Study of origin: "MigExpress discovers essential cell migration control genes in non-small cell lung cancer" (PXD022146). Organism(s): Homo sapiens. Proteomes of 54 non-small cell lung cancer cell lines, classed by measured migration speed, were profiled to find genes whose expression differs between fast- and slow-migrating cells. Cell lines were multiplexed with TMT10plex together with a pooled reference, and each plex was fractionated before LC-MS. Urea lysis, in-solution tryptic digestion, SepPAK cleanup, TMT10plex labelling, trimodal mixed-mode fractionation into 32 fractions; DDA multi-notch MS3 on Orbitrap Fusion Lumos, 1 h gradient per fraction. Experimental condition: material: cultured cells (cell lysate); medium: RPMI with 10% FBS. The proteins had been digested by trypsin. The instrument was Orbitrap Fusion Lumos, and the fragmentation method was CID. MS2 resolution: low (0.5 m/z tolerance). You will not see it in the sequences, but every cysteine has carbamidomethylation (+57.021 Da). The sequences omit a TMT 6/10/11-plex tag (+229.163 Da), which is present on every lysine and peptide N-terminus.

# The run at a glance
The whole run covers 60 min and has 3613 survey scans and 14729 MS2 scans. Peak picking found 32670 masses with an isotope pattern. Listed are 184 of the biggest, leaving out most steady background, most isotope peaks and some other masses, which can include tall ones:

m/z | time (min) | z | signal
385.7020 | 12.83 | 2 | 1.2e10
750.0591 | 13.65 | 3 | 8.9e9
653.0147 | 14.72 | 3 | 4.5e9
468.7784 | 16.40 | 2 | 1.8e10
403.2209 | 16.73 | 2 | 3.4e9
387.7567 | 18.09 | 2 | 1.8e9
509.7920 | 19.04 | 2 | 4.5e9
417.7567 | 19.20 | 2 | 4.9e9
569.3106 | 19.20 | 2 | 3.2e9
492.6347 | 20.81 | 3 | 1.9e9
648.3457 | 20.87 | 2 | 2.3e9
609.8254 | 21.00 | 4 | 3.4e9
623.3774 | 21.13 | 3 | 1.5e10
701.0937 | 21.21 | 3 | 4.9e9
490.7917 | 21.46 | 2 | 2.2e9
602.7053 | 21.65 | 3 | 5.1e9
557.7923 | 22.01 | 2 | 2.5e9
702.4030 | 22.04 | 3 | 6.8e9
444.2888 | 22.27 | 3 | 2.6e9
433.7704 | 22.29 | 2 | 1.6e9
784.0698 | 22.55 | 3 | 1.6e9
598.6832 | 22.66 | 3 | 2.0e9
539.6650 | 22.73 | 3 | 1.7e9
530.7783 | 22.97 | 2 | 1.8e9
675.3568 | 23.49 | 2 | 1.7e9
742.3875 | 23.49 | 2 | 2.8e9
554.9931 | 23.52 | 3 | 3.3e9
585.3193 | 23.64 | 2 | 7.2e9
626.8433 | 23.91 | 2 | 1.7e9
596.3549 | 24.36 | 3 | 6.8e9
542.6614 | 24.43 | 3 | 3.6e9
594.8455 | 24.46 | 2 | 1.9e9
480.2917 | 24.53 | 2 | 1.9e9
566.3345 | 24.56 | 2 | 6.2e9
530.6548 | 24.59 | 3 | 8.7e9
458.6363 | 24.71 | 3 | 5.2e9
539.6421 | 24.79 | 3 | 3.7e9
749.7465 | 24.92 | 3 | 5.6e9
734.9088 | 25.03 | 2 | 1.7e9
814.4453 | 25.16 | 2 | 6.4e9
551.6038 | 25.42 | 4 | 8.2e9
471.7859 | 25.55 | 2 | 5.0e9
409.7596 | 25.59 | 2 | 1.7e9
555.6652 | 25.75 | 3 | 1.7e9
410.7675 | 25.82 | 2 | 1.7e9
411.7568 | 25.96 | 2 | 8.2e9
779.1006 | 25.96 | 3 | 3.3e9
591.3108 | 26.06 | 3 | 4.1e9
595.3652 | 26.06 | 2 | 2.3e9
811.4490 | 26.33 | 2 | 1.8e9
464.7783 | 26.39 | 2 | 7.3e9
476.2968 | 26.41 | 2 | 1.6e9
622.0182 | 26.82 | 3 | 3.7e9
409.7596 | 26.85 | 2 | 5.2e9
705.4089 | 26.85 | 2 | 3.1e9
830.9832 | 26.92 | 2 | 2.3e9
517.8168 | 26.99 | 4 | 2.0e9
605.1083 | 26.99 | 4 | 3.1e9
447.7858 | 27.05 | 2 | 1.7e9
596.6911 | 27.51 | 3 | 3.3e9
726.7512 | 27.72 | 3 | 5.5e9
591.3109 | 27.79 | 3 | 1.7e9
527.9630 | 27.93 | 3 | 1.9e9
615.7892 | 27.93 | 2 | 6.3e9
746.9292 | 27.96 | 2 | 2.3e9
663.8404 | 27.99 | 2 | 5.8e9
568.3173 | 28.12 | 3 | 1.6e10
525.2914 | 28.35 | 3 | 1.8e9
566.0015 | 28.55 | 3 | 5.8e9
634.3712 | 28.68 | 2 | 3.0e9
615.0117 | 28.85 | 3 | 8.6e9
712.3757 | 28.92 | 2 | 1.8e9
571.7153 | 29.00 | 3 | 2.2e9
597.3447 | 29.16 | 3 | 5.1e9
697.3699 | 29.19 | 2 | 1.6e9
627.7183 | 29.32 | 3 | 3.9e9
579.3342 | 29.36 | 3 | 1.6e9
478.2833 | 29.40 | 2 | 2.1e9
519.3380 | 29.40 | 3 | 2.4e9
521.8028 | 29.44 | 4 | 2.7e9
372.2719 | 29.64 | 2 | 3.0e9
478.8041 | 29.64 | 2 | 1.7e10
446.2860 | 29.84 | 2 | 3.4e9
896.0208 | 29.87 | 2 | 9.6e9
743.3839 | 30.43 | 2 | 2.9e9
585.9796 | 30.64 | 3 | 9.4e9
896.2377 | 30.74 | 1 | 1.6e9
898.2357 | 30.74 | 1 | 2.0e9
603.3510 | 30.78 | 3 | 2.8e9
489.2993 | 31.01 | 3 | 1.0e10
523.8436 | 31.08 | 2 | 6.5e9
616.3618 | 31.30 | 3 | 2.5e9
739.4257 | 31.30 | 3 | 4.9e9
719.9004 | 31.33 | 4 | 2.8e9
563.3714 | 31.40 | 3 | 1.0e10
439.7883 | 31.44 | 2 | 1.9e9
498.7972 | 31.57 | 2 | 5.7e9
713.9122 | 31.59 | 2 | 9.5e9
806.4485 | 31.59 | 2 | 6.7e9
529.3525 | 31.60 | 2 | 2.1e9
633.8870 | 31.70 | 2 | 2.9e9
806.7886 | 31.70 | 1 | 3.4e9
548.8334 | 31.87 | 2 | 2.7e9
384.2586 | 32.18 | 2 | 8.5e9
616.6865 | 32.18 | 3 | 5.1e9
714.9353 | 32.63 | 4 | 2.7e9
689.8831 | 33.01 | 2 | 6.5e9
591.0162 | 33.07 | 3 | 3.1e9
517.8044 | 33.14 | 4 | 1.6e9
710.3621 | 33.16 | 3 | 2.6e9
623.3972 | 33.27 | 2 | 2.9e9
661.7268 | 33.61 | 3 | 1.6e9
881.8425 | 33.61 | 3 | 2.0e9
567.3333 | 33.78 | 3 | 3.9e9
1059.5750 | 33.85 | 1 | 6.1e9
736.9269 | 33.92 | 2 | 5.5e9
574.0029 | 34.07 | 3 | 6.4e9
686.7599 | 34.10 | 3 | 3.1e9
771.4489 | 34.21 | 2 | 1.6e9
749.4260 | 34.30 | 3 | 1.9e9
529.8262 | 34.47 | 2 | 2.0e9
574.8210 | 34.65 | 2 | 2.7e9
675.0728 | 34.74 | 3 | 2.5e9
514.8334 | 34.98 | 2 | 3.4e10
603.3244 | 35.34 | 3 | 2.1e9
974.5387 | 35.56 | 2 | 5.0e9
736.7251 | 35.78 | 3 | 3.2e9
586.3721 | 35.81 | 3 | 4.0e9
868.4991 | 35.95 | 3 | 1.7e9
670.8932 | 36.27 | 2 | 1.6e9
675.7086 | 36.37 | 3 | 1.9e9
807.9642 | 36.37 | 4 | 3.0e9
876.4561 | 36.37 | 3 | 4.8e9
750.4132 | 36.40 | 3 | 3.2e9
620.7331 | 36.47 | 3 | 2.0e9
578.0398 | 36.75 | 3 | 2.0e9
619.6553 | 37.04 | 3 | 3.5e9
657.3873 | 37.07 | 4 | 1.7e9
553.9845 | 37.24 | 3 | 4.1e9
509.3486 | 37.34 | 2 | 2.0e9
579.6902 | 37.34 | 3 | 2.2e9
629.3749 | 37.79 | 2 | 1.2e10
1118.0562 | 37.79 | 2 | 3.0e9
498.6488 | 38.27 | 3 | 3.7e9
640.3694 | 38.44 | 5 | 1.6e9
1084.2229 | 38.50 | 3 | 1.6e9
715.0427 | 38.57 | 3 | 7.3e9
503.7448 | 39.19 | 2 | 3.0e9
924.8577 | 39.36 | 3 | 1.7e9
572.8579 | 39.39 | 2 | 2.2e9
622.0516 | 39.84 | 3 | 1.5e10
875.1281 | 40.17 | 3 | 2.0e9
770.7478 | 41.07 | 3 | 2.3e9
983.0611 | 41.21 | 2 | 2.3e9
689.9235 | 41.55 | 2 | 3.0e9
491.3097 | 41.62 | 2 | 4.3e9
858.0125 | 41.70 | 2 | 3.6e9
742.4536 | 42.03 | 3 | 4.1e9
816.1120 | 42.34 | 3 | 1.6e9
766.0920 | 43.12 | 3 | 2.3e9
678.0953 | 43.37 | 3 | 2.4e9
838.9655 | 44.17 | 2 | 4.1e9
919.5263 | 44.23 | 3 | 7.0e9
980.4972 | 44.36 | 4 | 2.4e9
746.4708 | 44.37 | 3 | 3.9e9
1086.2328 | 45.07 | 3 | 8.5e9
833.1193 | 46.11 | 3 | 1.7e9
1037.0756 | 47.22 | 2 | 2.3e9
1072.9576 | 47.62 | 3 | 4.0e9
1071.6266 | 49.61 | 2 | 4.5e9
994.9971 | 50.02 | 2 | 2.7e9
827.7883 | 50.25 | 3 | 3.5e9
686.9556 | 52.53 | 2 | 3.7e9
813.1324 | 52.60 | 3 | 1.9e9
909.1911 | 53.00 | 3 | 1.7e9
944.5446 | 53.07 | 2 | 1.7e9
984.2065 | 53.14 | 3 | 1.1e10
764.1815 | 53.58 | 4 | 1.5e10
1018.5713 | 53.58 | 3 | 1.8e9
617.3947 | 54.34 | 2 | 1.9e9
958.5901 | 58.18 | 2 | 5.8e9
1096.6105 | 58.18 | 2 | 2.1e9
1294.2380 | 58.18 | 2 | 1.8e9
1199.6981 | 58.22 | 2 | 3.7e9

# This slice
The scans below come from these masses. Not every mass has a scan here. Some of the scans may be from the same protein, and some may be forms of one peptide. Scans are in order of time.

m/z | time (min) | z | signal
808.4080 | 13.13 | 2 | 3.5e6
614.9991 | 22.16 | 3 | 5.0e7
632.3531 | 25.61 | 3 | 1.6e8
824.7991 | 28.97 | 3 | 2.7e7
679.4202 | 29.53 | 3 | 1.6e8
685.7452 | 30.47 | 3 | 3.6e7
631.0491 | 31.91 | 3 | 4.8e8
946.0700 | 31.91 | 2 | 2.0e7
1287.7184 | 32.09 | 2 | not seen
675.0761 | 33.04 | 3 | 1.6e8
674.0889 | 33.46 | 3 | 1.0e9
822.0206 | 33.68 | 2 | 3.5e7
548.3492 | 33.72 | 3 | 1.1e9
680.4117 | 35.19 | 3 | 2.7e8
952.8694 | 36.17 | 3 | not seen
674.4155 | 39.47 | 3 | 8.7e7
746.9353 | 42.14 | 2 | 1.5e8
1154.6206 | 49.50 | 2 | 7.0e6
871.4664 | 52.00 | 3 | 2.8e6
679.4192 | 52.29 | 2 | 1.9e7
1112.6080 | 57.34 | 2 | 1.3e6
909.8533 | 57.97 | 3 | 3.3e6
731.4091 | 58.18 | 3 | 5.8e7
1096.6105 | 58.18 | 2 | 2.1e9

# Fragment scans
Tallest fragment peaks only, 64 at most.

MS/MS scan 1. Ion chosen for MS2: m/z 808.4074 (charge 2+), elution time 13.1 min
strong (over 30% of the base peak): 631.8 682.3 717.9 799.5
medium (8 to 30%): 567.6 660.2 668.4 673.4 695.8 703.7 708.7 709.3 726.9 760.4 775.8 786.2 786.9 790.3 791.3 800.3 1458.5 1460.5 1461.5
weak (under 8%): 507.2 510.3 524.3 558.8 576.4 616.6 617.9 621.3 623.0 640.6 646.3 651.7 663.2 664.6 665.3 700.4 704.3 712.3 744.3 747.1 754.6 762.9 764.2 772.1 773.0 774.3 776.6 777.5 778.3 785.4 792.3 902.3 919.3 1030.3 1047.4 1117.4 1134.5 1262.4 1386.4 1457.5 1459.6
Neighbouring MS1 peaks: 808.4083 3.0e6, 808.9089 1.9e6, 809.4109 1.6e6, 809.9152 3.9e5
Likeliest peptide: GGYRQQQSQTAY
Confidence: 99%
Peak identities:
665.3	y11(2+)
507.2	b3 +GGY
663.2	b4 +R
1047.4	b7 +QQQ
1134.5	b8 +S
1262.4	b9 +Q
631.8	b9(2+)
682.3	b10(2+) +T
717.9	b11(2+) +A
646.3	b4-17
774.3	b5-17
799.5	precursor-18(2+)
800.3	precursor-17(2+)

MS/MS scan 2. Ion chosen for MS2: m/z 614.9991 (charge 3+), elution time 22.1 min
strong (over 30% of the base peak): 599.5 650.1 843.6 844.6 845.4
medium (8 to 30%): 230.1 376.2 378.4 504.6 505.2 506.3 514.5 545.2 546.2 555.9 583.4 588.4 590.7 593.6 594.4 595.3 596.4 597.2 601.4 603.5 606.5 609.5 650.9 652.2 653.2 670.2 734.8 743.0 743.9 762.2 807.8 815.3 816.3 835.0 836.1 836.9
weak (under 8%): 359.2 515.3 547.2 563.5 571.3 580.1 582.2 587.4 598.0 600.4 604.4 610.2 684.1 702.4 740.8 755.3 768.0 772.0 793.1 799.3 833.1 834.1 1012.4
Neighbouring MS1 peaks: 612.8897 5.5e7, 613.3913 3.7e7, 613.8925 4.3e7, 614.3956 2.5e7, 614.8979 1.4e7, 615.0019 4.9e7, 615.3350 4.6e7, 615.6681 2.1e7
Likeliest peptide: EADRAQQYFEK
Confidence: 99%
Peak identities:
376.2	y1 +K
505.2	y2 +E
652.2	y3 +F
815.3	y4 +Y
650.1	y8(2+)
743.0	y10(2+) +AD
545.2	b3 +EAD
596.4	b8(2+)
670.2	b9(2+) +F
755.3	b5-17
587.4	b8-18(2+)
546.2	b3+i

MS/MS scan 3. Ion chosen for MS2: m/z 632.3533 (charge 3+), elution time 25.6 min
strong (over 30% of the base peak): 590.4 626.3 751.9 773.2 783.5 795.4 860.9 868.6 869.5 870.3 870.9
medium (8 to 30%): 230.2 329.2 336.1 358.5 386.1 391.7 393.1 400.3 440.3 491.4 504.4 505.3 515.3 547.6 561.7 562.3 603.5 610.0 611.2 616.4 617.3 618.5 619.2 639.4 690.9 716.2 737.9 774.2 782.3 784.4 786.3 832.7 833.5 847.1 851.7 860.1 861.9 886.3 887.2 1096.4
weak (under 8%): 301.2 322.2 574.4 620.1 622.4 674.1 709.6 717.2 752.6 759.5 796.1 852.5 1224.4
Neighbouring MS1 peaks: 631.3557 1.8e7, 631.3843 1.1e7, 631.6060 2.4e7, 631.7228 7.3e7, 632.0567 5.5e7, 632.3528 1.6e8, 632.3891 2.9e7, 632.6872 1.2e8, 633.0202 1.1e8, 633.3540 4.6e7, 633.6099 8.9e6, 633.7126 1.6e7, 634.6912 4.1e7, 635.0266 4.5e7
Likeliest peptide: VGERQPLLGPPESMR
Confidence: 99%
Peak identities:
393.1	y3 +SMR
619.2	y5 +PE
716.2	y6 +P
358.5	y6(2+)
773.2	y7 +G
886.3	y8 +L
1096.4	y10 +PL
1224.4	y11 +Q
690.9	y12(2+) +R
783.5	y14(2+) +GE
329.2	b1 +V
386.1	b2 +G
515.3	b3 +E
336.1	b4(2+) +R
400.3	b5(2+) +Q
505.3	b7(2+) +PL
561.7	b8(2+) +L
590.4	b9(2+) +G
639.4	b10(2+) +P
751.9	b12(2+) +PE
795.4	b13(2+) +S
860.9	b14(2+) +M
491.4	y9-18(2+)
782.3	b5-17
786.3	b13-18(2+)
301.2	a1
626.3	precursor-18(3+)
620.1	y5+i
717.2	y6+i
774.2	y7+i
887.2	y8+i

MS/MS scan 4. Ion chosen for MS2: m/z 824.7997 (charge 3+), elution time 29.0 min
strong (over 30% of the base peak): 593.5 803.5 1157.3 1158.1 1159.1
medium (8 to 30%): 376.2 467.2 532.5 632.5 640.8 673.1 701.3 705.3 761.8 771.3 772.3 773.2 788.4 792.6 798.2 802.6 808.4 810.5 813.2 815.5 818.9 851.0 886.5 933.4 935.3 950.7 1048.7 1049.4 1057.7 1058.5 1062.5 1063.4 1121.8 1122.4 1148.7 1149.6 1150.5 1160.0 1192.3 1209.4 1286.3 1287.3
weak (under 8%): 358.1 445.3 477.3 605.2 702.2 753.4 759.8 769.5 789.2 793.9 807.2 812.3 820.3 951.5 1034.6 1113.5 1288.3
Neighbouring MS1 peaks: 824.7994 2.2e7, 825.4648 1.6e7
Likeliest peptide: QSQQAYQEAFEISKK
Confidence: 99%
Peak identities:
376.2	y1 +K
820.3	y3 +SK
933.4	y4 +I
467.2	y4(2+)
1062.5	y5 +E
1209.4	y6 +F
605.2	y6(2+)
640.8	y7(2+) +A
705.3	y8(2+) +E
769.5	y9(2+) +Q
851.0	y10(2+) +Y
886.5	y11(2+) +A
950.7	y12(2+) +Q
358.1	b1 +Q
445.3	b2 +S
701.3	b4 +QQ
772.3	b5 +A
935.3	b6 +Y
1063.4	b7 +Q
1192.3	b8 +E
803.5	y3-17
632.5	b9(2+) or y7-17(2+)
818.9	precursor-18(3+)
773.2	b5+i

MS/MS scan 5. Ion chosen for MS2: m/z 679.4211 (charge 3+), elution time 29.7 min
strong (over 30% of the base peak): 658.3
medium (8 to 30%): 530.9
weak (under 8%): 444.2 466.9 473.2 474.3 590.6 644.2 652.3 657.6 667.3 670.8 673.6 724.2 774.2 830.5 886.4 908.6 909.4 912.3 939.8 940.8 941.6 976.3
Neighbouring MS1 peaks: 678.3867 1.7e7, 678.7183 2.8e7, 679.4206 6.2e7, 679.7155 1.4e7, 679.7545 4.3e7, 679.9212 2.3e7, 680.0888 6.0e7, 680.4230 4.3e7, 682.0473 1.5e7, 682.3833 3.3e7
Likeliest peptide: M[Oxidation]LVSGAGDIKLTK
Confidence: 99%
Peak identities:
530.9	y5(2+)
652.3	y8(2+) +AGD
830.5	y12(2+)
976.3	b8
658.3	b4-18
673.6	precursor-18(3+)

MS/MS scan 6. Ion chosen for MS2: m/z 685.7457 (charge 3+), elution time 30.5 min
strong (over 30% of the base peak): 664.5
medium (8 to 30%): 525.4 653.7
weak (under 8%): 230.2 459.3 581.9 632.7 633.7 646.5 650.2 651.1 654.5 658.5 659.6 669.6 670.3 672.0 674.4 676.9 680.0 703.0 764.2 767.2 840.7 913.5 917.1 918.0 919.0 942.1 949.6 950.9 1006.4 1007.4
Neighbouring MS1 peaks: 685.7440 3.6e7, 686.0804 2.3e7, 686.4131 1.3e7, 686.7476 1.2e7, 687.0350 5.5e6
Likeliest peptide: LAYKDLEIQM[Oxidation]K
Confidence: 90%
Peak identities:
1006.4	y6
525.4	b5(2+)
581.9	b6(2+) +L
646.5	b7(2+) +E
703.0	b8(2+) +I
680.0	precursor-18(3+)
1007.4	y6+i

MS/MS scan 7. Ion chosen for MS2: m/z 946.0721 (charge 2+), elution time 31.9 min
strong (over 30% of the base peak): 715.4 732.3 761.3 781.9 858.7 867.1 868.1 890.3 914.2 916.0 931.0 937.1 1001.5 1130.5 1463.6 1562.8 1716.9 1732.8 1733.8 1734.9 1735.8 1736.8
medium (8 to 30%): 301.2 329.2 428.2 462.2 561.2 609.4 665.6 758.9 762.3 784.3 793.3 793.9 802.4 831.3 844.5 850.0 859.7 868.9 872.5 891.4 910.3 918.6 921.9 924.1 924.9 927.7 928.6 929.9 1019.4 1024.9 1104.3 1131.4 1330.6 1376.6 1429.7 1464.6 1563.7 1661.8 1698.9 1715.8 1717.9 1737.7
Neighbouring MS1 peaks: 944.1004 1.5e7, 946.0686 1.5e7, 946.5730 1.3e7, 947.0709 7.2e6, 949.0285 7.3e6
Likeliest peptide: VVSKEESIVSSLR
Confidence: 99%
Peak identities:
462.2	y4
561.2	y5 +V
761.3	y7 +SI
890.3	y8 +E
1019.4	y9 +E
1376.6	y10 +K
1463.6	y11 +S
732.3	y11(2+)
1562.8	y12 +V
781.9	y12(2+)
329.2	b1 +V
428.2	b2 +V
872.5	b4 +SK
1001.5	b5 +E
1130.5	b6 +E
609.4	b7(2+) +S
1330.6	b8 +I
1429.7	b9 +V
715.4	b9(2+)
758.9	b10(2+) +S
802.4	b11(2+) +S
1716.9	b12 +L
1698.9	b12-18
301.2	a1
844.5	a4
937.1	precursor-18(2+)
762.3	y7+i
891.4	y8+i
1131.4	b6+i
1464.6	y11+i
1563.7	y12+i
1717.9	b12+i

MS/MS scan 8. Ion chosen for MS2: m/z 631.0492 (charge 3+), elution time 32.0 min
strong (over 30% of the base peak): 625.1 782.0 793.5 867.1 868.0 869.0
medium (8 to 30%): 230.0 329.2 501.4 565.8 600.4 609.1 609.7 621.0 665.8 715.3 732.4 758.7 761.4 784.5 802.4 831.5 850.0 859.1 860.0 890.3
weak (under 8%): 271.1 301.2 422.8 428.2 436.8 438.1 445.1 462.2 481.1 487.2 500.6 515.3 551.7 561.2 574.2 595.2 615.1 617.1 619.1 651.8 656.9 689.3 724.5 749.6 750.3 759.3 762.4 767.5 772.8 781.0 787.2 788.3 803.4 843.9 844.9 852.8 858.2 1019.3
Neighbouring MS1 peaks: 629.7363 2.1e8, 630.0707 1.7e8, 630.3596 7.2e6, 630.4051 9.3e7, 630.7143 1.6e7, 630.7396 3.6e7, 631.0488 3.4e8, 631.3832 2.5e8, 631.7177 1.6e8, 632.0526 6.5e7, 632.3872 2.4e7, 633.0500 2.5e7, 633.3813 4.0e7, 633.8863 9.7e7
Same neutral mass as scan 7, at another charge and at about the same time. The peaks in common include that scan's b9(2+), b11(2+), y4, y5, y7, y8, y11(2+) and y12(2+).
Likeliest peptide: VVSKEESIVSSLR
Confidence: 99%
Peak identities:
462.2	y4
561.2	y5 +V
761.4	y7 +SI
890.3	y8 +E
732.4	y11(2+) +SKE
782.0	y12(2+) +V
329.2	b1 +V
428.2	b2 +V
515.3	b3 +S
565.8	b6(2+) +KEE
609.7	b7(2+) +S
665.8	b8(2+) +I
715.3	b9(2+) +V
802.4	b11(2+) +SS
859.1	b12(2+) +L
271.1	y2-17
600.4	b7-18(2+)
793.5	b11-18(2+)
850.0	b12-18(2+)
301.2	a1
487.2	a3
501.4	b5(2+) or y9-18(2+)
625.1	precursor-18(3+)
762.4	y7+i

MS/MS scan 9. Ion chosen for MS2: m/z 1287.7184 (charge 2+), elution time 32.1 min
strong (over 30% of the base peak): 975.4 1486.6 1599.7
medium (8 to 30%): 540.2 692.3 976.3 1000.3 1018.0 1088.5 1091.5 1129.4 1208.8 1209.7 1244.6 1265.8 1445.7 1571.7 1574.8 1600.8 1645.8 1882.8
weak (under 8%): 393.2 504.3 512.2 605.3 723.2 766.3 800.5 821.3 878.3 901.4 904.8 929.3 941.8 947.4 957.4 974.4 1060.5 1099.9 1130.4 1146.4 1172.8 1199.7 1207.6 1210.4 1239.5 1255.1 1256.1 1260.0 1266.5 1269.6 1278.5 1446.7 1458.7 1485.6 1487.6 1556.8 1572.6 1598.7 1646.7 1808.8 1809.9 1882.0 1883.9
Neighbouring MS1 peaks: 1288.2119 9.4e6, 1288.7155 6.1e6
Likeliest peptide: YFPEYAEKIPGESTQK
Confidence: 90%
Peak identities:
504.3	y2 +QK
605.3	y3 +T
692.3	y4 +S
821.3	y5 +E
878.3	y6 +G
975.4	y7 +P
1088.5	y8 +I
1445.7	y9 +K
723.2	y9(2+)
1574.8	y10 +E
1645.8	y11 +A
1808.8	y12 +Y
904.8	y12(2+)
1018.0	y14(2+) +PE
1091.5	y15(2+) +F
393.2	b1 +Y
540.2	b2 +F
766.3	b4 +PE
929.3	b5 +Y
1000.3	b6 +A
1129.4	b7 +E
1486.6	b8 +K
1599.7	b9 +I
1882.8	b12 +PGE
1099.9	b15(2+) +STQ
957.4	y7-18
1556.8	y10-18
512.2	a2
901.4	a5
1458.7	a8
1571.7	a9
1278.5	precursor-18(2+)
976.3	y7+i
1130.4	b7+i
1446.7	y9+i
1487.6	b8+i
1600.8	b9+i
1646.7	y11+i
1809.9	y12+i
1883.9	b12+i

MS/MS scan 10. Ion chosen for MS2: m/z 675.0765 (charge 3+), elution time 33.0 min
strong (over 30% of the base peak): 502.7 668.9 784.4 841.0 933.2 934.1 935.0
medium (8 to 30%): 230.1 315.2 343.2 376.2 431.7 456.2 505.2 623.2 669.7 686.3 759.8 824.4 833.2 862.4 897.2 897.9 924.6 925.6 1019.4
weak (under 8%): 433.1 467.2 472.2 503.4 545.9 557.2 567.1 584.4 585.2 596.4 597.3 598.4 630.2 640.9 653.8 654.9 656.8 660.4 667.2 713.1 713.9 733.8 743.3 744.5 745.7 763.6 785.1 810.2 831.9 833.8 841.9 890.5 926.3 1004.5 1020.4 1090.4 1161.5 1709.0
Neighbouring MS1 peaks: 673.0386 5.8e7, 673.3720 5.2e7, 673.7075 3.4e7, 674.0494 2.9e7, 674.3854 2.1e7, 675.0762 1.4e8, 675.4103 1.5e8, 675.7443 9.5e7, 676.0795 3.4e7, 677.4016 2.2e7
Likeliest peptide: IITEGFEAAKEK
Confidence: 99%
Peak identities:
376.2	y1 +K
505.2	y2 +E
862.4	y3 +K
431.7	y3(2+)
467.2	y4(2+) +A
1004.5	y5 +A
502.7	y5(2+)
567.1	y6(2+) +E
640.9	y7(2+) +F
733.8	y9(2+) +EG
784.4	y10(2+) +T
841.0	y11(2+) +I
343.2	b1 +I
456.2	b2 +I
557.2	b3 +T
686.3	b4 +E
743.3	b5 +G
890.5	b6 +F
1019.4	b7 +E
1090.4	b8 +A
545.9	b8(2+)
1161.5	b9 +A
759.8	b10(2+) +K
824.4	b11(2+) +E
660.4	y8-18(2+)
831.9	y11-18(2+)
315.2	a1
668.9	precursor-18(3+)
1020.4	b7+i

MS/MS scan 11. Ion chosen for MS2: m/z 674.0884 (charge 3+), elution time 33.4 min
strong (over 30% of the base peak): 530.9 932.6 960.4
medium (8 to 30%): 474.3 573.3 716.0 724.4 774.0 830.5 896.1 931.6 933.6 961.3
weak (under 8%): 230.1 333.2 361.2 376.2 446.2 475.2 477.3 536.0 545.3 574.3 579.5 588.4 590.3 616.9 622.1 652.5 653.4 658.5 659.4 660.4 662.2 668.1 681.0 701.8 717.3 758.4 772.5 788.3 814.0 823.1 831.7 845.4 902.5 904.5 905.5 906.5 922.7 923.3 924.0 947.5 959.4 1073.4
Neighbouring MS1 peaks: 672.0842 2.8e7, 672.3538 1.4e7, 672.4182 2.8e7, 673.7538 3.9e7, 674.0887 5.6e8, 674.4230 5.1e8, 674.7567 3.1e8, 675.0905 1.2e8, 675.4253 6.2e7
Against scan 5, this peptide measures about 16.00 Da lighter. The peaks in common include scan 5's y5(2+) and y12(2+). Moved by the same mass: scan 5's b8 to 960.4.
Likeliest peptide: MLVSGAGDIKLTK
Confidence: 99%
Peak identities:
376.2	y1 +K
477.3	y2 +T
590.3	y3 +L
530.9	y5(2+) +IK
616.9	y7(2+) +GD
681.0	y9(2+) +GA
724.4	y10(2+) +S
774.0	y11(2+) +V
830.5	y12(2+) +L
361.2	b1 +M
474.3	b2 +L
573.3	b3 +V
660.4	b4 +S
788.3	b6 +GA
845.4	b7 +G
960.4	b8 +D
716.0	b10(2+) +IK
772.5	b11(2+) +L
823.1	b12(2+) +T
333.2	a1
668.1	precursor-18(3+)
475.2	b2+i
574.3	b3+i
961.3	b8+i

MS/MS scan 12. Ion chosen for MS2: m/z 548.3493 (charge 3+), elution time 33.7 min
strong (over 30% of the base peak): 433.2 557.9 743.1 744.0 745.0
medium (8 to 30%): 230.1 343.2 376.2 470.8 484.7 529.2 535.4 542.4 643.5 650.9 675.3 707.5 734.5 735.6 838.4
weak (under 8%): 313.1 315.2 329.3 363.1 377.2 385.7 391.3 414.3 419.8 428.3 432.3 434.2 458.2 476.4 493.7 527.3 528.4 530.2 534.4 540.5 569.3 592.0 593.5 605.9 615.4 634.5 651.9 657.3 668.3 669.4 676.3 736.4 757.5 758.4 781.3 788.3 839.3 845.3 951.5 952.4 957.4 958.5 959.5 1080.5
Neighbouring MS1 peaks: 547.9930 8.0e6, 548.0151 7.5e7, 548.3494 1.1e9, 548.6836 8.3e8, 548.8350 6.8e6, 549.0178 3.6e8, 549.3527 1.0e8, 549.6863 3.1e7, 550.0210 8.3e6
Likeliest peptide: IADRLGLELGK
Confidence: 99%
Peak identities:
376.2	y1 +K
433.2	y2 +G
675.3	y4 +EL
845.3	y6 +GL
958.5	y7 +L
557.9	y8(2+) +R
615.4	y9(2+) +D
650.9	y10(2+) +A
414.3	b2 +IA
529.2	b3 +D
484.7	b7(2+)
605.9	b9(2+) +EL
634.5	b10(2+) +G
528.4	y3-18
470.8	y7-18(2+)
668.3	b4-17
315.2	a1
343.2	b1 or b4(2+)
542.4	precursor-18(3+)
377.2	y1+i
434.2	y2+i
530.2	b3+i
669.4	b4-17+i
676.3	y4+i
959.5	y7+i

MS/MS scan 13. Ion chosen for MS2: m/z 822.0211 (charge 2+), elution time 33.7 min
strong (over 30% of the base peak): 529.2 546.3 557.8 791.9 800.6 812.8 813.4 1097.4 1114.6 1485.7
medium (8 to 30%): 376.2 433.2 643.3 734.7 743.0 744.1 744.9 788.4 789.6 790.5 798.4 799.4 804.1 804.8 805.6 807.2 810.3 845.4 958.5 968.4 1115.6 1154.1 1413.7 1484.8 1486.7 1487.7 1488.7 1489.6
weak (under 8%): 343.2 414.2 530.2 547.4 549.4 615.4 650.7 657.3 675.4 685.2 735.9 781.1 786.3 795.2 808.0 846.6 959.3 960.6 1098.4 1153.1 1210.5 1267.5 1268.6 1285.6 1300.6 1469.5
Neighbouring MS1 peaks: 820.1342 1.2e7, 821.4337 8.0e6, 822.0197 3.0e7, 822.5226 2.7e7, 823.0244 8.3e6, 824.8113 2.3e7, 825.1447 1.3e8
The same neutral mass as scan 12, at another charge and at about the same time. The peaks in common include that scan's y1, y2, y4, y6, y7, y8(2+), y9(2+) and y10(2+).
Likeliest peptide: IADRLGLELGK
Confidence: 99%
Peak identities:
376.2	y1 +K
433.2	y2 +G
546.3	y3 +L
675.4	y4 +E
788.4	y5 +L
845.4	y6 +G
958.5	y7 +L
1114.6	y8 +R
557.8	y8(2+)
615.4	y9(2+) +D
1300.6	y10 +A
650.7	y10(2+)
343.2	b1 +I
414.2	b2 +A
529.2	b3 +D
685.2	b4 +R
798.4	b5 +L
968.4	b7 +GL
1210.5	b9 +EL
1267.5	b10 +G
812.8	precursor-18(2+)
530.2	b3+i
547.4	y3+i
959.3	y7+i
1115.6	y8+i
1268.6	b10+i

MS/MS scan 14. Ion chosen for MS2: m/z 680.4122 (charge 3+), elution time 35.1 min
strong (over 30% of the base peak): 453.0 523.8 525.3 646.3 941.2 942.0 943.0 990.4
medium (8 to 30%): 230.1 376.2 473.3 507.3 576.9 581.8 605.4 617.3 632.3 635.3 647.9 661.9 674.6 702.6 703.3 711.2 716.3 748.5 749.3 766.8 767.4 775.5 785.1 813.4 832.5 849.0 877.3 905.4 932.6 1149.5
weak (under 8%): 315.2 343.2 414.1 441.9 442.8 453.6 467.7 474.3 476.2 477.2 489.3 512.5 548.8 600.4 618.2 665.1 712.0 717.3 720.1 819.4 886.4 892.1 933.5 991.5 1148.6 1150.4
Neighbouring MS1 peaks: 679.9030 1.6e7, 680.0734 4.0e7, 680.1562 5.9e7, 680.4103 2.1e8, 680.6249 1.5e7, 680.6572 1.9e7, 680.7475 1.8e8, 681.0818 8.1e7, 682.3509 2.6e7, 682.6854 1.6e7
Against scan 6, the neutral mass is about 16.00 Da lighter. The peaks in common include that scan's b5(2+), b6(2+), b7(2+) and b8(2+). Moved by the same mass: scan 6's y6 to 990.4.
Likeliest peptide: LAYKDLEIQMK
Confidence: 99%
Peak identities:
376.2	y1 +K
507.3	y2 +M
635.3	y3 +Q
748.5	y4 +I
877.3	y5 +E
990.4	y6 +L
813.4	y9(2+) +YKD
849.0	y10(2+) +A
343.2	b1 +L
414.1	b2 +A
467.7	b4(2+) +YK
525.3	b5(2+) +D
581.8	b6(2+) +L
646.3	b7(2+) +E
703.3	b8(2+) +I
766.8	b9(2+) +Q
832.5	b10(2+) +M
489.3	y2-18
617.3	y3-18
315.2	a1
674.6	precursor-18(3+)
991.5	y6+i

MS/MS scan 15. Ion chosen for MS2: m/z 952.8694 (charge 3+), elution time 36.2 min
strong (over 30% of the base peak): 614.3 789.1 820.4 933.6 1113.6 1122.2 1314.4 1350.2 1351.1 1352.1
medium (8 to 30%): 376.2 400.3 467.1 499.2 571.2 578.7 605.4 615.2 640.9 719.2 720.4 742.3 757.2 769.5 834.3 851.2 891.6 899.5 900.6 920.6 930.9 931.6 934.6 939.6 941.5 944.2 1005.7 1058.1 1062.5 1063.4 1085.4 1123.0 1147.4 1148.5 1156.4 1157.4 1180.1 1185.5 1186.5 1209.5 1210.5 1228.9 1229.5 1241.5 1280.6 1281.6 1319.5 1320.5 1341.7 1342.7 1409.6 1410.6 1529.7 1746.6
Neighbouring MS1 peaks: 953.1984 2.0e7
Compared with scan 4, the neutral mass is about 384.21 Da heavier. Shared peaks include scan 4's y1, y3, y4, y6, y6(2+), y7(2+), y9(2+) and y10(2+). Moved by the same mass: that scan's b1 to 742.3 (b5 here), b4 to 1085.4 (b8 here), b5 to 1156.4 (b9 here), b6 to 1319.5 (b10 here).
Likeliest peptide: GIVDQSQQAYQEAFEISKK
Confidence: 99%
Peak identities:
376.2	y1 +K
820.4	y3 +SK
933.6	y4 +I
1209.5	y6 +FE
605.4	y6(2+)
1280.6	y7 +A
640.9	y7(2+)
1409.6	y8 +E
769.5	y9(2+) +Q
851.2	y10(2+) +Y
1058.1	y14(2+)
1122.2	y15(2+) +Q
1180.1	y16(2+) +D
1228.9	y17(2+) +V
400.3	b2 +GI
499.2	b3 +V
614.3	b4 +D
742.3	b5 +Q
1085.4	b8 +SQQ
1156.4	b9 +A
578.7	b9(2+)
1319.5	b10 +Y
789.1	b12(2+) +QE
1241.5	b18(2+)
941.5	y12-18(2+)
1062.5	y5 or b17(2+)
615.2	b4+i
934.6	y4+i
1157.4	b9+i
1210.5	y6+i
1281.6	y7+i
1320.5	b10+i
1410.6	y8+i

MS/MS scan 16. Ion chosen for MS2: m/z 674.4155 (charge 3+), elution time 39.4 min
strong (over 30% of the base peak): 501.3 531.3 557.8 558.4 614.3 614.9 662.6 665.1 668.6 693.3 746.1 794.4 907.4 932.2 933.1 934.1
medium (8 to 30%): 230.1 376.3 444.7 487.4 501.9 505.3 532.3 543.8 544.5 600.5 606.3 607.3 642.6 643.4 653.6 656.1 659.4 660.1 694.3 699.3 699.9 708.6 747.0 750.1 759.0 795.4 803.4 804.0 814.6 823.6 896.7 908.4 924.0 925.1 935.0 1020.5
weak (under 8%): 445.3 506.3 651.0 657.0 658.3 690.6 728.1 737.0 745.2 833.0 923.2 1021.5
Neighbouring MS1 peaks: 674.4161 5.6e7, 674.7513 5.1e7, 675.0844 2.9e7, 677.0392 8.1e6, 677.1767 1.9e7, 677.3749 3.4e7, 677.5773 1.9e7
Likeliest peptide: WDKLLLTSTEK
Confidence: 99%
Peak identities:
376.3	y1 +K
505.3	y2 +E
606.3	y3 +T
693.3	y4 +S
794.4	y5 +T
907.4	y6 +L
1020.5	y7 +L
746.1	y9(2+) +KL
804.0	y10(2+) +D
531.3	b2 +WD
444.7	b3(2+) +K
501.3	b4(2+) +L
557.8	b5(2+) +L
614.3	b6(2+) +L
665.1	b7(2+) +T
708.6	b8(2+) +S
759.0	b9(2+) +T
823.6	b10(2+) +E
737.0	y9-18(2+)
656.1	b7-18(2+)
750.1	b9-18(2+)
814.6	b10-18(2+)
668.6	precursor-18(3+)
506.3	y2+i
532.3	b2+i
607.3	y3+i
694.3	y4+i
795.4	y5+i
908.4	y6+i
1021.5	y7+i

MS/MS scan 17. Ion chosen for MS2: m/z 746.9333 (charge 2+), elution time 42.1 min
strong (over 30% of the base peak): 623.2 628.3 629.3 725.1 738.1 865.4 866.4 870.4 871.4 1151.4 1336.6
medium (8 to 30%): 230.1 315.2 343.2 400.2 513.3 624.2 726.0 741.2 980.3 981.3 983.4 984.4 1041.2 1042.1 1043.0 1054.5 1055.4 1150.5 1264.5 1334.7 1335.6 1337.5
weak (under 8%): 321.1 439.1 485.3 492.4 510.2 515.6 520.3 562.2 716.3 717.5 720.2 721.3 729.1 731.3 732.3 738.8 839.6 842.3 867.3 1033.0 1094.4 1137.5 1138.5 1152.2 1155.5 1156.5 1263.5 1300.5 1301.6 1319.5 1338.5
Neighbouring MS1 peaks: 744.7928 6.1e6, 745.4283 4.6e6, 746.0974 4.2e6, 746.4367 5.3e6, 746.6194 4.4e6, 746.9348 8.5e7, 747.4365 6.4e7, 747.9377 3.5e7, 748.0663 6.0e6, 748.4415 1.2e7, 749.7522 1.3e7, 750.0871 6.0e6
Likeliest peptide: LGLDIEIATYR
Confidence: 99%
Peak identities:
439.1	y3 +TYR
510.2	y4 +A
623.2	y5 +I
865.4	y7 +IE
980.3	y8 +D
1150.5	y10 +GL
343.2	b1 +L
400.2	b2 +G
513.3	b3 +L
628.3	b4 +D
870.4	b6 +IE
983.4	b7 +I
1054.5	b8 +A
1155.5	b9 +T
321.1	y2-17
1137.5	b9-18
1300.5	b10-18
1301.6	b10-17
315.2	a1
485.3	a3
738.1	precursor-18(2+)
624.2	y5+i
629.3	b4+i
866.4	y7+i
981.3	y8+i

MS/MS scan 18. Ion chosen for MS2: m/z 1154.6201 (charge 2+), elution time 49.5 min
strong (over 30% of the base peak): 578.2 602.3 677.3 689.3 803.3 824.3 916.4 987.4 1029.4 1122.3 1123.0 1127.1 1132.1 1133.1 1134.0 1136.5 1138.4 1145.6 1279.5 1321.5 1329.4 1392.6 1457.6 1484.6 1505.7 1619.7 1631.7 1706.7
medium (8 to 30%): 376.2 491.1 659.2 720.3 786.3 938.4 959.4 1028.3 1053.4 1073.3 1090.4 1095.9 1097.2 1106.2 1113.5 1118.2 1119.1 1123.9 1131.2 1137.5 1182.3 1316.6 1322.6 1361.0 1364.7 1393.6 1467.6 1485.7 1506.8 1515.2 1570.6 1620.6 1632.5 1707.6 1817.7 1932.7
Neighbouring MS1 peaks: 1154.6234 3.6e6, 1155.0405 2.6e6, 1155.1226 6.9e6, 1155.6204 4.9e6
Likeliest peptide: NFSVFYYEILNSPEK
Confidence: 99%
Peak identities:
376.2	y1 +K
602.3	y3 +PE
689.3	y4 +S
803.3	y5 +N
916.4	y6 +L
1029.4	y7 +I
1321.5	y9 +YE
1484.6	y10 +Y
1631.7	y11 +F
1817.7	y13 +SV
491.1	b2 +NF
578.2	b3 +S
677.3	b4 +V
824.3	b5 +F
987.4	b6 +Y
1279.5	b8 +YE
1392.6	b9 +I
1505.7	b10 +L
1619.7	b11 +N
1706.7	b12 +S
786.3	y5-17
1467.6	y10-17
659.2	b4-18
959.4	a6
1145.6	precursor-18(2+)
1322.6	y9+i
1393.6	b9+i
1485.7	y10+i
1506.8	b10+i
1620.6	b11+i
1632.5	y11+i
1707.6	b12+i

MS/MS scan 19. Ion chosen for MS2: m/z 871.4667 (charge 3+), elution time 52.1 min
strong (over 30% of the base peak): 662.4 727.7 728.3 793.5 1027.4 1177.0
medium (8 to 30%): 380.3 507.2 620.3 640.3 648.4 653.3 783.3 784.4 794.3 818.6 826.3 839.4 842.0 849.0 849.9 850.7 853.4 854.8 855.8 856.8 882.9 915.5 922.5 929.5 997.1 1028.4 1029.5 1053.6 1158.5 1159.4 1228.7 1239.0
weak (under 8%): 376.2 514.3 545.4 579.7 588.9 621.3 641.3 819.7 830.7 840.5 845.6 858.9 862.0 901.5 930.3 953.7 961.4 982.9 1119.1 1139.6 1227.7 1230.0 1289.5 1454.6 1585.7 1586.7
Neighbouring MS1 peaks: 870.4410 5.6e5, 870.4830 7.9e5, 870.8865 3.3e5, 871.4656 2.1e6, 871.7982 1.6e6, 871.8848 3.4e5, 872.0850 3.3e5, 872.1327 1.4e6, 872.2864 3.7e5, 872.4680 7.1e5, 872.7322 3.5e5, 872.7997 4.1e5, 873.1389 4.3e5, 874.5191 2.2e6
Likeliest peptide: GKDAMQSFMMPFYLMK
Confidence: 99%
Peak identities:
376.2	y1 +K
507.2	y2 +M
620.3	y3 +L
783.3	y4 +Y
1027.4	y6 +PF
514.3	y6(2+)
1158.5	y7 +M
1289.5	y8 +M
826.3	y11(2+) +QSF
380.3	b3(2+) +GKD
961.4	b5 +AM
545.4	b6(2+) +Q
588.9	b7(2+) +S
662.4	b8(2+) +F
1454.6	b9 +M
727.7	b9(2+)
1585.7	b10 +M
793.5	b10(2+)
842.0	b11(2+) +P
915.5	b12(2+) +F
997.1	b13(2+) +Y
1053.6	b14(2+) +L
1119.1	b15(2+) +M
882.9	y12-18(2+)
653.3	b8-18(2+)
621.3	y3+i
1028.4	y6+i
1586.7	b10+i

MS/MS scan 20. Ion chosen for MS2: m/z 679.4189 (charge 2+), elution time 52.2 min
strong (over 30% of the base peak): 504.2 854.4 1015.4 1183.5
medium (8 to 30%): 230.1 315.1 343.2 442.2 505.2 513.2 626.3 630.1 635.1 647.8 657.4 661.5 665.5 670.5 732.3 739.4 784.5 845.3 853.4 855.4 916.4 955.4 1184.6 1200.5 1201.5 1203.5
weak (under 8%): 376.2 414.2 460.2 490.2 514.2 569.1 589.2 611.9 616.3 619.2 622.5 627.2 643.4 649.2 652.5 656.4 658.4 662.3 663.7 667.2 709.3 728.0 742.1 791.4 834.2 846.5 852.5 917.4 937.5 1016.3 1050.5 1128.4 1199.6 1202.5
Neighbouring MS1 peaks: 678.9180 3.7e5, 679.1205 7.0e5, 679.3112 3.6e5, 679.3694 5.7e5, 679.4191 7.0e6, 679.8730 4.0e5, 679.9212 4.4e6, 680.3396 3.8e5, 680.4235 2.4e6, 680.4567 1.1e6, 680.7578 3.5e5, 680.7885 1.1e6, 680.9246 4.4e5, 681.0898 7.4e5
Likeliest peptide: LVALLN[Deamidated]TLDR
Confidence: 98%
Peak identities:
504.2	y4
619.2	y5 +N[Deamidated]
732.3	y6 +L
845.3	y7 +L
916.4	y8 +A
1015.4	y9 +V
343.2	b1 +L
442.2	b2 +V
513.2	b3 +A
626.3	b4 +L
739.4	b5 +L
854.4	b6 +N[Deamidated]
955.4	b7 +T
1183.5	b9 +LD
937.5	b7-18
1050.5	b8-18
315.1	a1
414.2	a2
670.5	precursor-18(2+)
505.2	y4+i
514.2	b3+i
627.2	b4+i
846.5	y7+i
855.4	b6+i
917.4	y8+i
1016.3	y9+i
1184.6	b9+i

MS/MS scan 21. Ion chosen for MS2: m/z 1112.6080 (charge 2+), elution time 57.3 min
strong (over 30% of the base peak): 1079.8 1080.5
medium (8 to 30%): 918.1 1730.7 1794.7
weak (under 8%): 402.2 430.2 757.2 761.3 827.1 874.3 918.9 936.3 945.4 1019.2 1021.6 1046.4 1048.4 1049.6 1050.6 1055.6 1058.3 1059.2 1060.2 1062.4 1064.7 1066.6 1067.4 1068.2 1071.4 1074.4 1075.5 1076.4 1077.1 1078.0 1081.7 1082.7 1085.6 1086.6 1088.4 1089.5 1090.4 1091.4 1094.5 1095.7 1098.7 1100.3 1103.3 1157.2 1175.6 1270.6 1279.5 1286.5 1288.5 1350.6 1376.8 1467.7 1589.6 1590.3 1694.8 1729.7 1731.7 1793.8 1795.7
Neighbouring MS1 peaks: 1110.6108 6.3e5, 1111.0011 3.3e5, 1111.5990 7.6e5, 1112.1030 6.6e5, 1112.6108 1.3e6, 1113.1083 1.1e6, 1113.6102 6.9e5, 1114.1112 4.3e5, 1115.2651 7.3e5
Likeliest peptide: SIPAYLAETLYYAM[Dioxidation]K
Confidence: 40%
Peak identities:
936.3	y5
1279.5	y8 +ETL
1350.6	y9 +A
1794.7	y13
430.2	b2 +SI
761.3	b5 +PAY
874.3	b6 +L
945.4	b7 +A
1074.4	b8 +E
1270.6	b10-18
402.2	a2
1075.5	b8+i
1795.7	y13+i

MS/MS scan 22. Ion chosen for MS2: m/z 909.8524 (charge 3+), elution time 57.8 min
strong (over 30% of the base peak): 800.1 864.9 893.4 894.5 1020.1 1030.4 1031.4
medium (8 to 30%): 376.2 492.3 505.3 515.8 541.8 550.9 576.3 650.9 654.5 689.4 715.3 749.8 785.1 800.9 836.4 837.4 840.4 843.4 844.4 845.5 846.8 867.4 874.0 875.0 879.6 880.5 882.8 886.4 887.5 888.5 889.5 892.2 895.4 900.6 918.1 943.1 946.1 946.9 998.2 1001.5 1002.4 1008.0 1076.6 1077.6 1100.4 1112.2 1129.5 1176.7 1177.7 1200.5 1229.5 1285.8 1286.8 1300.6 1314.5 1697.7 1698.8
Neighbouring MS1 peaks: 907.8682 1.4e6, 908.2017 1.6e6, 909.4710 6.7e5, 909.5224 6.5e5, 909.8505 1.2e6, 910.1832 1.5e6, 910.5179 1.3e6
Likeliest peptide: VCLIQGTVEALNAVHGFIAEK
Confidence: 99%
Peak identities:
376.2	y1 +K
505.3	y2 +E
576.3	y3 +A
689.4	y4 +I
836.4	y5 +F
893.4	y6 +G
1030.4	y7 +H
515.8	y7(2+)
1129.5	y8 +V
749.8	y12(2+)
943.1	y16(2+)
715.3	b4
843.4	b5 +Q
900.6	b6 +G
1001.5	b7 +T
1100.4	b8 +V
1229.5	b9 +E
1300.6	b10 +A
650.9	b10(2+)
800.1	b13(2+) +LNA
1697.7	b14 +V
918.1	b15(2+) +H
1020.1	b17(2+) +GF
1076.6	b18(2+) +I
1112.2	b19(2+) +A
1176.7	b20(2+) +E
840.4	b14-18(2+)
1200.5	y9 or y20(2+)
844.4	b5+i
894.5	y6+i
1031.4	y7+i
1698.8	b14+i

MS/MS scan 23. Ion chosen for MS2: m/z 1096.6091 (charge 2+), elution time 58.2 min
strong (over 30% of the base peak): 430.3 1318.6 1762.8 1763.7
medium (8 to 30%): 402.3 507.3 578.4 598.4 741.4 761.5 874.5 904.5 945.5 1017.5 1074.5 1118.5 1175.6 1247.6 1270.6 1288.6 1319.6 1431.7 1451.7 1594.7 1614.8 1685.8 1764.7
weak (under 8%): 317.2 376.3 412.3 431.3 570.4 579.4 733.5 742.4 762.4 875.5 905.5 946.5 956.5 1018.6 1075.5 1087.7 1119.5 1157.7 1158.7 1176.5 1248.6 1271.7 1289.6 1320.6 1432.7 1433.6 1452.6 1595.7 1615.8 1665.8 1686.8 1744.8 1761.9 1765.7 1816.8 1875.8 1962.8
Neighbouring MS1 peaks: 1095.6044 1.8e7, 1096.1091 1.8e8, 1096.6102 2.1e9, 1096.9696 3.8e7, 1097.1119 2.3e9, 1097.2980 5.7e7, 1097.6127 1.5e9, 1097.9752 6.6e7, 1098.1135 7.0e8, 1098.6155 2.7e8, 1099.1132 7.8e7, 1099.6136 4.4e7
Likeliest peptide: SIPAYLAETLYYAMK
Confidence: 99%
Peak identities:
376.3	y1 +K
507.3	y2 +M
578.4	y3 +A
741.4	y4 +Y
904.5	y5 +Y
1017.5	y6 +L
1118.5	y7 +T
1247.6	y8 +E
1318.6	y9 +A
1431.7	y10 +L
1594.7	y11 +Y
1665.8	y12 +A
1762.8	y13 +P
1875.8	y14 +I
317.2	b1 +S
430.3	b2 +I
598.4	b4 +PA
761.5	b5 +Y
874.5	b6 +L
945.5	b7 +A
1074.5	b8 +E
1175.6	b9 +T
1288.6	b10 +L
1451.7	b11 +Y
1614.8	b12 +Y
1685.8	b13 +A
1816.8	b14 +M
1744.8	y13-18
412.3	b2-18
1270.6	b10-18
402.3	a2
570.4	a4
733.5	a5
1087.7	precursor-18(2+)
431.3	b2+i
579.4	y3+i
742.4	y4+i
762.4	b5+i
875.5	b6+i
905.5	y5+i
946.5	b7+i
1018.6	y6+i
1075.5	b8+i
1119.5	y7+i
1176.5	b9+i
1248.6	y8+i
1289.6	b10+i
1319.6	y9+i
1432.7	y10+i
1452.6	b11+i
1595.7	y11+i
1615.8	b12+i
1686.8	b13+i
1763.7	y13+i

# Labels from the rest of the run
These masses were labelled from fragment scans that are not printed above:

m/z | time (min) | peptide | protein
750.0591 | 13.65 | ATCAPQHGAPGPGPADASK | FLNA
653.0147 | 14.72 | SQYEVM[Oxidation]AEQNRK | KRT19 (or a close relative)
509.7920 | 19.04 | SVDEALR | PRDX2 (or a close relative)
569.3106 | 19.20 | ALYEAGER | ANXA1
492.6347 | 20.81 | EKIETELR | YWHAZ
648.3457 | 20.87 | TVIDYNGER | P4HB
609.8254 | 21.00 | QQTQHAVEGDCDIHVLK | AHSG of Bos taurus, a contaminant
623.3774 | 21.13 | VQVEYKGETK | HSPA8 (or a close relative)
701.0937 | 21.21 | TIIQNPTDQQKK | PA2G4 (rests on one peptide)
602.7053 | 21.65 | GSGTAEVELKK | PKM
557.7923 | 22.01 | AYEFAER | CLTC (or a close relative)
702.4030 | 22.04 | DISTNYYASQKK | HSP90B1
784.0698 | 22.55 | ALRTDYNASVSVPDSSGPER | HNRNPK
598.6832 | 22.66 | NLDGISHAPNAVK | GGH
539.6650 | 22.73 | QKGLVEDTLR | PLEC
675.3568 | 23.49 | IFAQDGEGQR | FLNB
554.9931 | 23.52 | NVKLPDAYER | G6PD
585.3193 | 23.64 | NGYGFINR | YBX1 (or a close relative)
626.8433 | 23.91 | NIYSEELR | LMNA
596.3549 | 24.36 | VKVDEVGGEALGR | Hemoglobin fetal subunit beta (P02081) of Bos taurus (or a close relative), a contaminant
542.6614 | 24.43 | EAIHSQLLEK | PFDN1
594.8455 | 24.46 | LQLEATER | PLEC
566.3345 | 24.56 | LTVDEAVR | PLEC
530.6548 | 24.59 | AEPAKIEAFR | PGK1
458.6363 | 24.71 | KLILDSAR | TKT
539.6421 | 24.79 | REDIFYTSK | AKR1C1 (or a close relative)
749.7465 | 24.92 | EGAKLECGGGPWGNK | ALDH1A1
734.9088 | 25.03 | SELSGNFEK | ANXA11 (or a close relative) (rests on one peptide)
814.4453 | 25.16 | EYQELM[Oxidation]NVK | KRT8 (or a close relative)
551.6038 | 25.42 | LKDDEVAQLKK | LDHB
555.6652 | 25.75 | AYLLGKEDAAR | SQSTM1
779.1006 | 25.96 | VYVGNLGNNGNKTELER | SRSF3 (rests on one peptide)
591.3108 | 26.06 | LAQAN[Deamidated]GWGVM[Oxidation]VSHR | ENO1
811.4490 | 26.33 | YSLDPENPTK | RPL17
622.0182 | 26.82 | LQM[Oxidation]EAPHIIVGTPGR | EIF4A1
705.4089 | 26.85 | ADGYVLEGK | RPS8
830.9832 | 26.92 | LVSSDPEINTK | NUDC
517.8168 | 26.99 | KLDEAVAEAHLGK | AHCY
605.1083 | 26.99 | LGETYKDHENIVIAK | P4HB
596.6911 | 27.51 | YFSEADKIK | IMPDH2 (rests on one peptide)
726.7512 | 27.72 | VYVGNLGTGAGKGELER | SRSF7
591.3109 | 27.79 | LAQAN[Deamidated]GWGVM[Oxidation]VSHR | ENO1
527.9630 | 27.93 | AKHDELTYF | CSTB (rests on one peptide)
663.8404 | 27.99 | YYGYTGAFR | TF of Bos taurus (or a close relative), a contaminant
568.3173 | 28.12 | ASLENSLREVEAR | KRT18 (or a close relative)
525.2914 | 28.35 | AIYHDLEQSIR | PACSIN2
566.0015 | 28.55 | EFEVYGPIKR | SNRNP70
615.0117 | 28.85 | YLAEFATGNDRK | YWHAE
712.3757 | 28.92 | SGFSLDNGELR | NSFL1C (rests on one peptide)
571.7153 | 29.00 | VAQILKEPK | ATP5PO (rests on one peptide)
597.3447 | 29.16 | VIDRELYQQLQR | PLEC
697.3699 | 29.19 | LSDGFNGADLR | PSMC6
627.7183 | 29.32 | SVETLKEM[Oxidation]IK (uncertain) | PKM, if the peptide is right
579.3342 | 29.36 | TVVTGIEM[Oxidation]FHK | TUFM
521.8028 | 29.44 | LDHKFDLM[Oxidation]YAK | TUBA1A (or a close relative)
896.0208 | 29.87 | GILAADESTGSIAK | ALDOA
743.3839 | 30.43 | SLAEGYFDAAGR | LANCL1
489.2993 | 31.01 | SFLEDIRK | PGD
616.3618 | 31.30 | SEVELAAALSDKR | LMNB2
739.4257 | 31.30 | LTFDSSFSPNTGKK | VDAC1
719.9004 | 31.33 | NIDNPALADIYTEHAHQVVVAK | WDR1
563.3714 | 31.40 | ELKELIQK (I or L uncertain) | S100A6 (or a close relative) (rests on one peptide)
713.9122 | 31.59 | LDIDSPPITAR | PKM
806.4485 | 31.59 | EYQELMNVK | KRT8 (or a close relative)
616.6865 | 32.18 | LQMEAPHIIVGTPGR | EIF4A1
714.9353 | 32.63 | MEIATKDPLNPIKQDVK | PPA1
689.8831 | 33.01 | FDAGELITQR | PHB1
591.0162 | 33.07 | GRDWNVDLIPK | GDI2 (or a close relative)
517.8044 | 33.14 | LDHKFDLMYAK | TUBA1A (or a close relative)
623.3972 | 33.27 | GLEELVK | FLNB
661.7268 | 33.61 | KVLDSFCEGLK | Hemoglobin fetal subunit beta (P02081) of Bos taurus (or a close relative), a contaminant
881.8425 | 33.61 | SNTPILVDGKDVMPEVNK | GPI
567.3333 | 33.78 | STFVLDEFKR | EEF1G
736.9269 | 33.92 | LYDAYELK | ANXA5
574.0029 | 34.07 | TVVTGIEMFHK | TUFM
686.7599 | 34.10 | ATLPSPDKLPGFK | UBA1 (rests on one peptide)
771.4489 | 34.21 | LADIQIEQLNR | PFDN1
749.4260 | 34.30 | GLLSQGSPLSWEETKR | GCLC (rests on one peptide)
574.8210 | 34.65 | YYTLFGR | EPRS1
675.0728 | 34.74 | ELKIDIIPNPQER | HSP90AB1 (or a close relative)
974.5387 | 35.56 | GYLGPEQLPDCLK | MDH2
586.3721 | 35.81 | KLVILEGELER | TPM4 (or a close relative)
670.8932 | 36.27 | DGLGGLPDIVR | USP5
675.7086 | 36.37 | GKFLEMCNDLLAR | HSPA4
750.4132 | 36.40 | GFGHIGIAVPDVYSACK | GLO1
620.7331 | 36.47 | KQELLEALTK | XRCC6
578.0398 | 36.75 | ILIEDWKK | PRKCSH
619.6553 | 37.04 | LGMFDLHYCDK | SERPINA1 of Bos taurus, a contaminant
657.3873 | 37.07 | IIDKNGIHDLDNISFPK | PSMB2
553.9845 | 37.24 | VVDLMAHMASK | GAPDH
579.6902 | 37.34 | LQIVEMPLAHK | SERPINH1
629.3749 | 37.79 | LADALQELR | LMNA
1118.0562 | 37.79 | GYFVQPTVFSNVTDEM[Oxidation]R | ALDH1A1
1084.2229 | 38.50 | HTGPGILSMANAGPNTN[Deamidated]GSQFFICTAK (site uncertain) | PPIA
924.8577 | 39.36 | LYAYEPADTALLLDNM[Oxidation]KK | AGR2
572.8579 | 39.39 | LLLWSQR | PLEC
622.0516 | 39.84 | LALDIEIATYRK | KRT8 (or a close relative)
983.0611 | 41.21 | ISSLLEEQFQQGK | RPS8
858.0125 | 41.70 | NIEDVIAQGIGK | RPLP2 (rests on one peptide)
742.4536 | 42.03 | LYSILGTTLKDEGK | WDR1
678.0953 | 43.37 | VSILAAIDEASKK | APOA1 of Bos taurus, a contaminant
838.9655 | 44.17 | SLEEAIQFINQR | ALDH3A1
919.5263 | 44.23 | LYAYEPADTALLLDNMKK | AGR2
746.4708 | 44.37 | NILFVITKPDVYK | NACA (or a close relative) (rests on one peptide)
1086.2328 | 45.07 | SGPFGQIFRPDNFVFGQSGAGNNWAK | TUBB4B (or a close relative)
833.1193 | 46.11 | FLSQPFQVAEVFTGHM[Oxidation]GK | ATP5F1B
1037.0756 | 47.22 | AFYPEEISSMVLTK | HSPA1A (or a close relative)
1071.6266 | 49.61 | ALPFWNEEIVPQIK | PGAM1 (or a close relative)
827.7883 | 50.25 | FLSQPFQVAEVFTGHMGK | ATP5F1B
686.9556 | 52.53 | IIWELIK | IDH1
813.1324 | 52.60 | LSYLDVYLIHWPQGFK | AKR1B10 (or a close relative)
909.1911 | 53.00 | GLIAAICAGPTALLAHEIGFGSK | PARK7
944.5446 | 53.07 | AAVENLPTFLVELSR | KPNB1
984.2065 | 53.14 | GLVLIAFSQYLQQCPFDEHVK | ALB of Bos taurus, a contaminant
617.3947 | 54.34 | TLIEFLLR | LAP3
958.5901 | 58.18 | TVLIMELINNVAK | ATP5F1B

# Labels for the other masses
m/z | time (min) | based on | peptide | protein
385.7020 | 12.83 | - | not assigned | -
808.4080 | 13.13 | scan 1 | GGYRQQQSQTAY | EIF3CL (or a close relative)
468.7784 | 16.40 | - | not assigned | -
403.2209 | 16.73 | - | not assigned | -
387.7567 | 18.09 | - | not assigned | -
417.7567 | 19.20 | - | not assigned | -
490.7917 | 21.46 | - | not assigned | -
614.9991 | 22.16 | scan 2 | EADRAQQYFEK | FNBP1
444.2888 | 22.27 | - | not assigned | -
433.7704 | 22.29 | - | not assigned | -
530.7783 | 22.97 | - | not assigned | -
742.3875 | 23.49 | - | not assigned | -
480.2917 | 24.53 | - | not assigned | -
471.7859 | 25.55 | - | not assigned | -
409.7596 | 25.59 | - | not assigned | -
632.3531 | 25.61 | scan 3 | VGERQPLLGPPESMR | EIF3CL (or a close relative)
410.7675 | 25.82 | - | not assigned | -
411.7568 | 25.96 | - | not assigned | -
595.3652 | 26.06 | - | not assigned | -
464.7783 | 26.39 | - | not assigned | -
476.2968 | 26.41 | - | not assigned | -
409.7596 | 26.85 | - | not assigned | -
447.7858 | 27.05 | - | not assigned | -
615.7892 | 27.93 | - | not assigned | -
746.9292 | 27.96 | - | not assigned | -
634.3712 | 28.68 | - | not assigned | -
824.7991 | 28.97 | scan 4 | QSQQAYQEAFEISKK | YWHAZ
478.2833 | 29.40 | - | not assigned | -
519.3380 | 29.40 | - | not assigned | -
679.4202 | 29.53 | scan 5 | M[Oxidation]LVSGAGDIKLTK | CCT6A (or a close relative)
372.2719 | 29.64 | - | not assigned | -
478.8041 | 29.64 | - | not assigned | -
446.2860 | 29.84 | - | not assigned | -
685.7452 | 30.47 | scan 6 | LAYKDLEIQM[Oxidation]K | ARFGAP3
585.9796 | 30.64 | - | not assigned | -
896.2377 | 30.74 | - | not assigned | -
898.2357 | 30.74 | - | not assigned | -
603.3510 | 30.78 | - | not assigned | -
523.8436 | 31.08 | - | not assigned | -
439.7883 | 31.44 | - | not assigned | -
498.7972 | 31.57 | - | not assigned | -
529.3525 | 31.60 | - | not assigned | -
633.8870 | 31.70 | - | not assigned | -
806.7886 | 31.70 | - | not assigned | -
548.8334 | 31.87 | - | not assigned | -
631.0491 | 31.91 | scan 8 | VVSKEESIVSSLR | ARFGAP3
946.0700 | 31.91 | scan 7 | VVSKEESIVSSLR | ARFGAP3
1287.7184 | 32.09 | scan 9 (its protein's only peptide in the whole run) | YFPEYAEKIPGESTQK | NIT2 (rests on one peptide)
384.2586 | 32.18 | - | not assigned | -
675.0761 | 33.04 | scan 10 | IITEGFEAAKEK | CCT6A
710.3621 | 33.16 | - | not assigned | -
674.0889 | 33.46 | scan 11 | MLVSGAGDIKLTK | CCT6A (or a close relative)
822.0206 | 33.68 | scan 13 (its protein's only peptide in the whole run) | IADRLGLELGK | PRPS1 (or a close relative) (rests on one peptide)
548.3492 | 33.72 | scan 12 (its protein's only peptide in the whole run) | IADRLGLELGK | PRPS1 (or a close relative) (rests on one peptide)
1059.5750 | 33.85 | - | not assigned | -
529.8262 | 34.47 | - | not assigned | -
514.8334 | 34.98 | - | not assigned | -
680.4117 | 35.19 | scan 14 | LAYKDLEIQMK | ARFGAP3
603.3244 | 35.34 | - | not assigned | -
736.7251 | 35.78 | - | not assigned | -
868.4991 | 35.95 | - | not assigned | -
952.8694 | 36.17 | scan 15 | GIVDQSQQAYQEAFEISKK | YWHAZ
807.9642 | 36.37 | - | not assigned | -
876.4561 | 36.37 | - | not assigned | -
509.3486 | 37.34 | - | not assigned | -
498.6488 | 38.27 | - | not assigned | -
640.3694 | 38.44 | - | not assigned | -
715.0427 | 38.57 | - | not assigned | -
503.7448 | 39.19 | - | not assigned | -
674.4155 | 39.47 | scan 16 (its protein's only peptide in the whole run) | WDKLLLTSTEK | TRMT10C (rests on one peptide)
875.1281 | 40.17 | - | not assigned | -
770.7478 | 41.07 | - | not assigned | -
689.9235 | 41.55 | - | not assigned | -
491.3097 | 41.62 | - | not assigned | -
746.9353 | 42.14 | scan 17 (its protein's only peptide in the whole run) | LGLDIEIATYR | KRT84 (or a close relative), a contaminant (rests on one peptide)
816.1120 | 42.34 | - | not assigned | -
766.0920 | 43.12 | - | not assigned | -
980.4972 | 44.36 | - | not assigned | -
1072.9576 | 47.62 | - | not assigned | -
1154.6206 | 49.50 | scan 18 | NFSVFYYEILNSPEK | YWHAZ (or a close relative)
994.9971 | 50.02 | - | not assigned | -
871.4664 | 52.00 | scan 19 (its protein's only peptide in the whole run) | GKDAMQSFMMPFYLMK | WBP2 (rests on one peptide)
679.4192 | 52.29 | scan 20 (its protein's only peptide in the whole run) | LVALLN[Deamidated]TLDR | PTPA (rests on one peptide)
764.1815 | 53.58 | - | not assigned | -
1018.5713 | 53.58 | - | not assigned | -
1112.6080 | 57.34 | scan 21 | SIPAYLAETLYYAM[Dioxidation]K (only a guess) | ANXA5, if the peptide is right
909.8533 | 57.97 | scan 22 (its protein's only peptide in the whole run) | VCLIQGTVEALNAVHGFIAEK | NOVA1 (rests on one peptide)
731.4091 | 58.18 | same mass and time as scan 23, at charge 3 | SIPAYLAETLYYAMK | ANXA5
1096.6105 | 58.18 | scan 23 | SIPAYLAETLYYAMK | ANXA5
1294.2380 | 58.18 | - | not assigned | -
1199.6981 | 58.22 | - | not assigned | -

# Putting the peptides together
- Scans 1 and 3: 2 peptides of Eukaryotic translation initiation factor 3 subunit C-like protein (EIF3CL, B5ME19). These scans cover residues 721-735 and 903-914 of its 914 residues. Each could also come from a close relative.
- Scans 4, 15 and 18: 3 peptides of 14-3-3 protein zeta/delta (YWHAZ, P63104). These scans cover residues 140-158 and 173-187 of its 245 residues. 1 of the peptides could also come from a close relative.
- Scans 5, 10 and 11: 2 peptides of T-complex protein 1 subunit zeta (CCT6A, P40227). These scans cover residues 46-58 and 118-129 of its 531 residues. 1 of the peptides could also come from a close relative.
- Scans 6, 7, 8 and 14: 2 peptides of ADP-ribosylation factor GTPase-activating protein 3 (ARFGAP3, Q9NP61). These scans cover residues 264-287 of its 516 residues.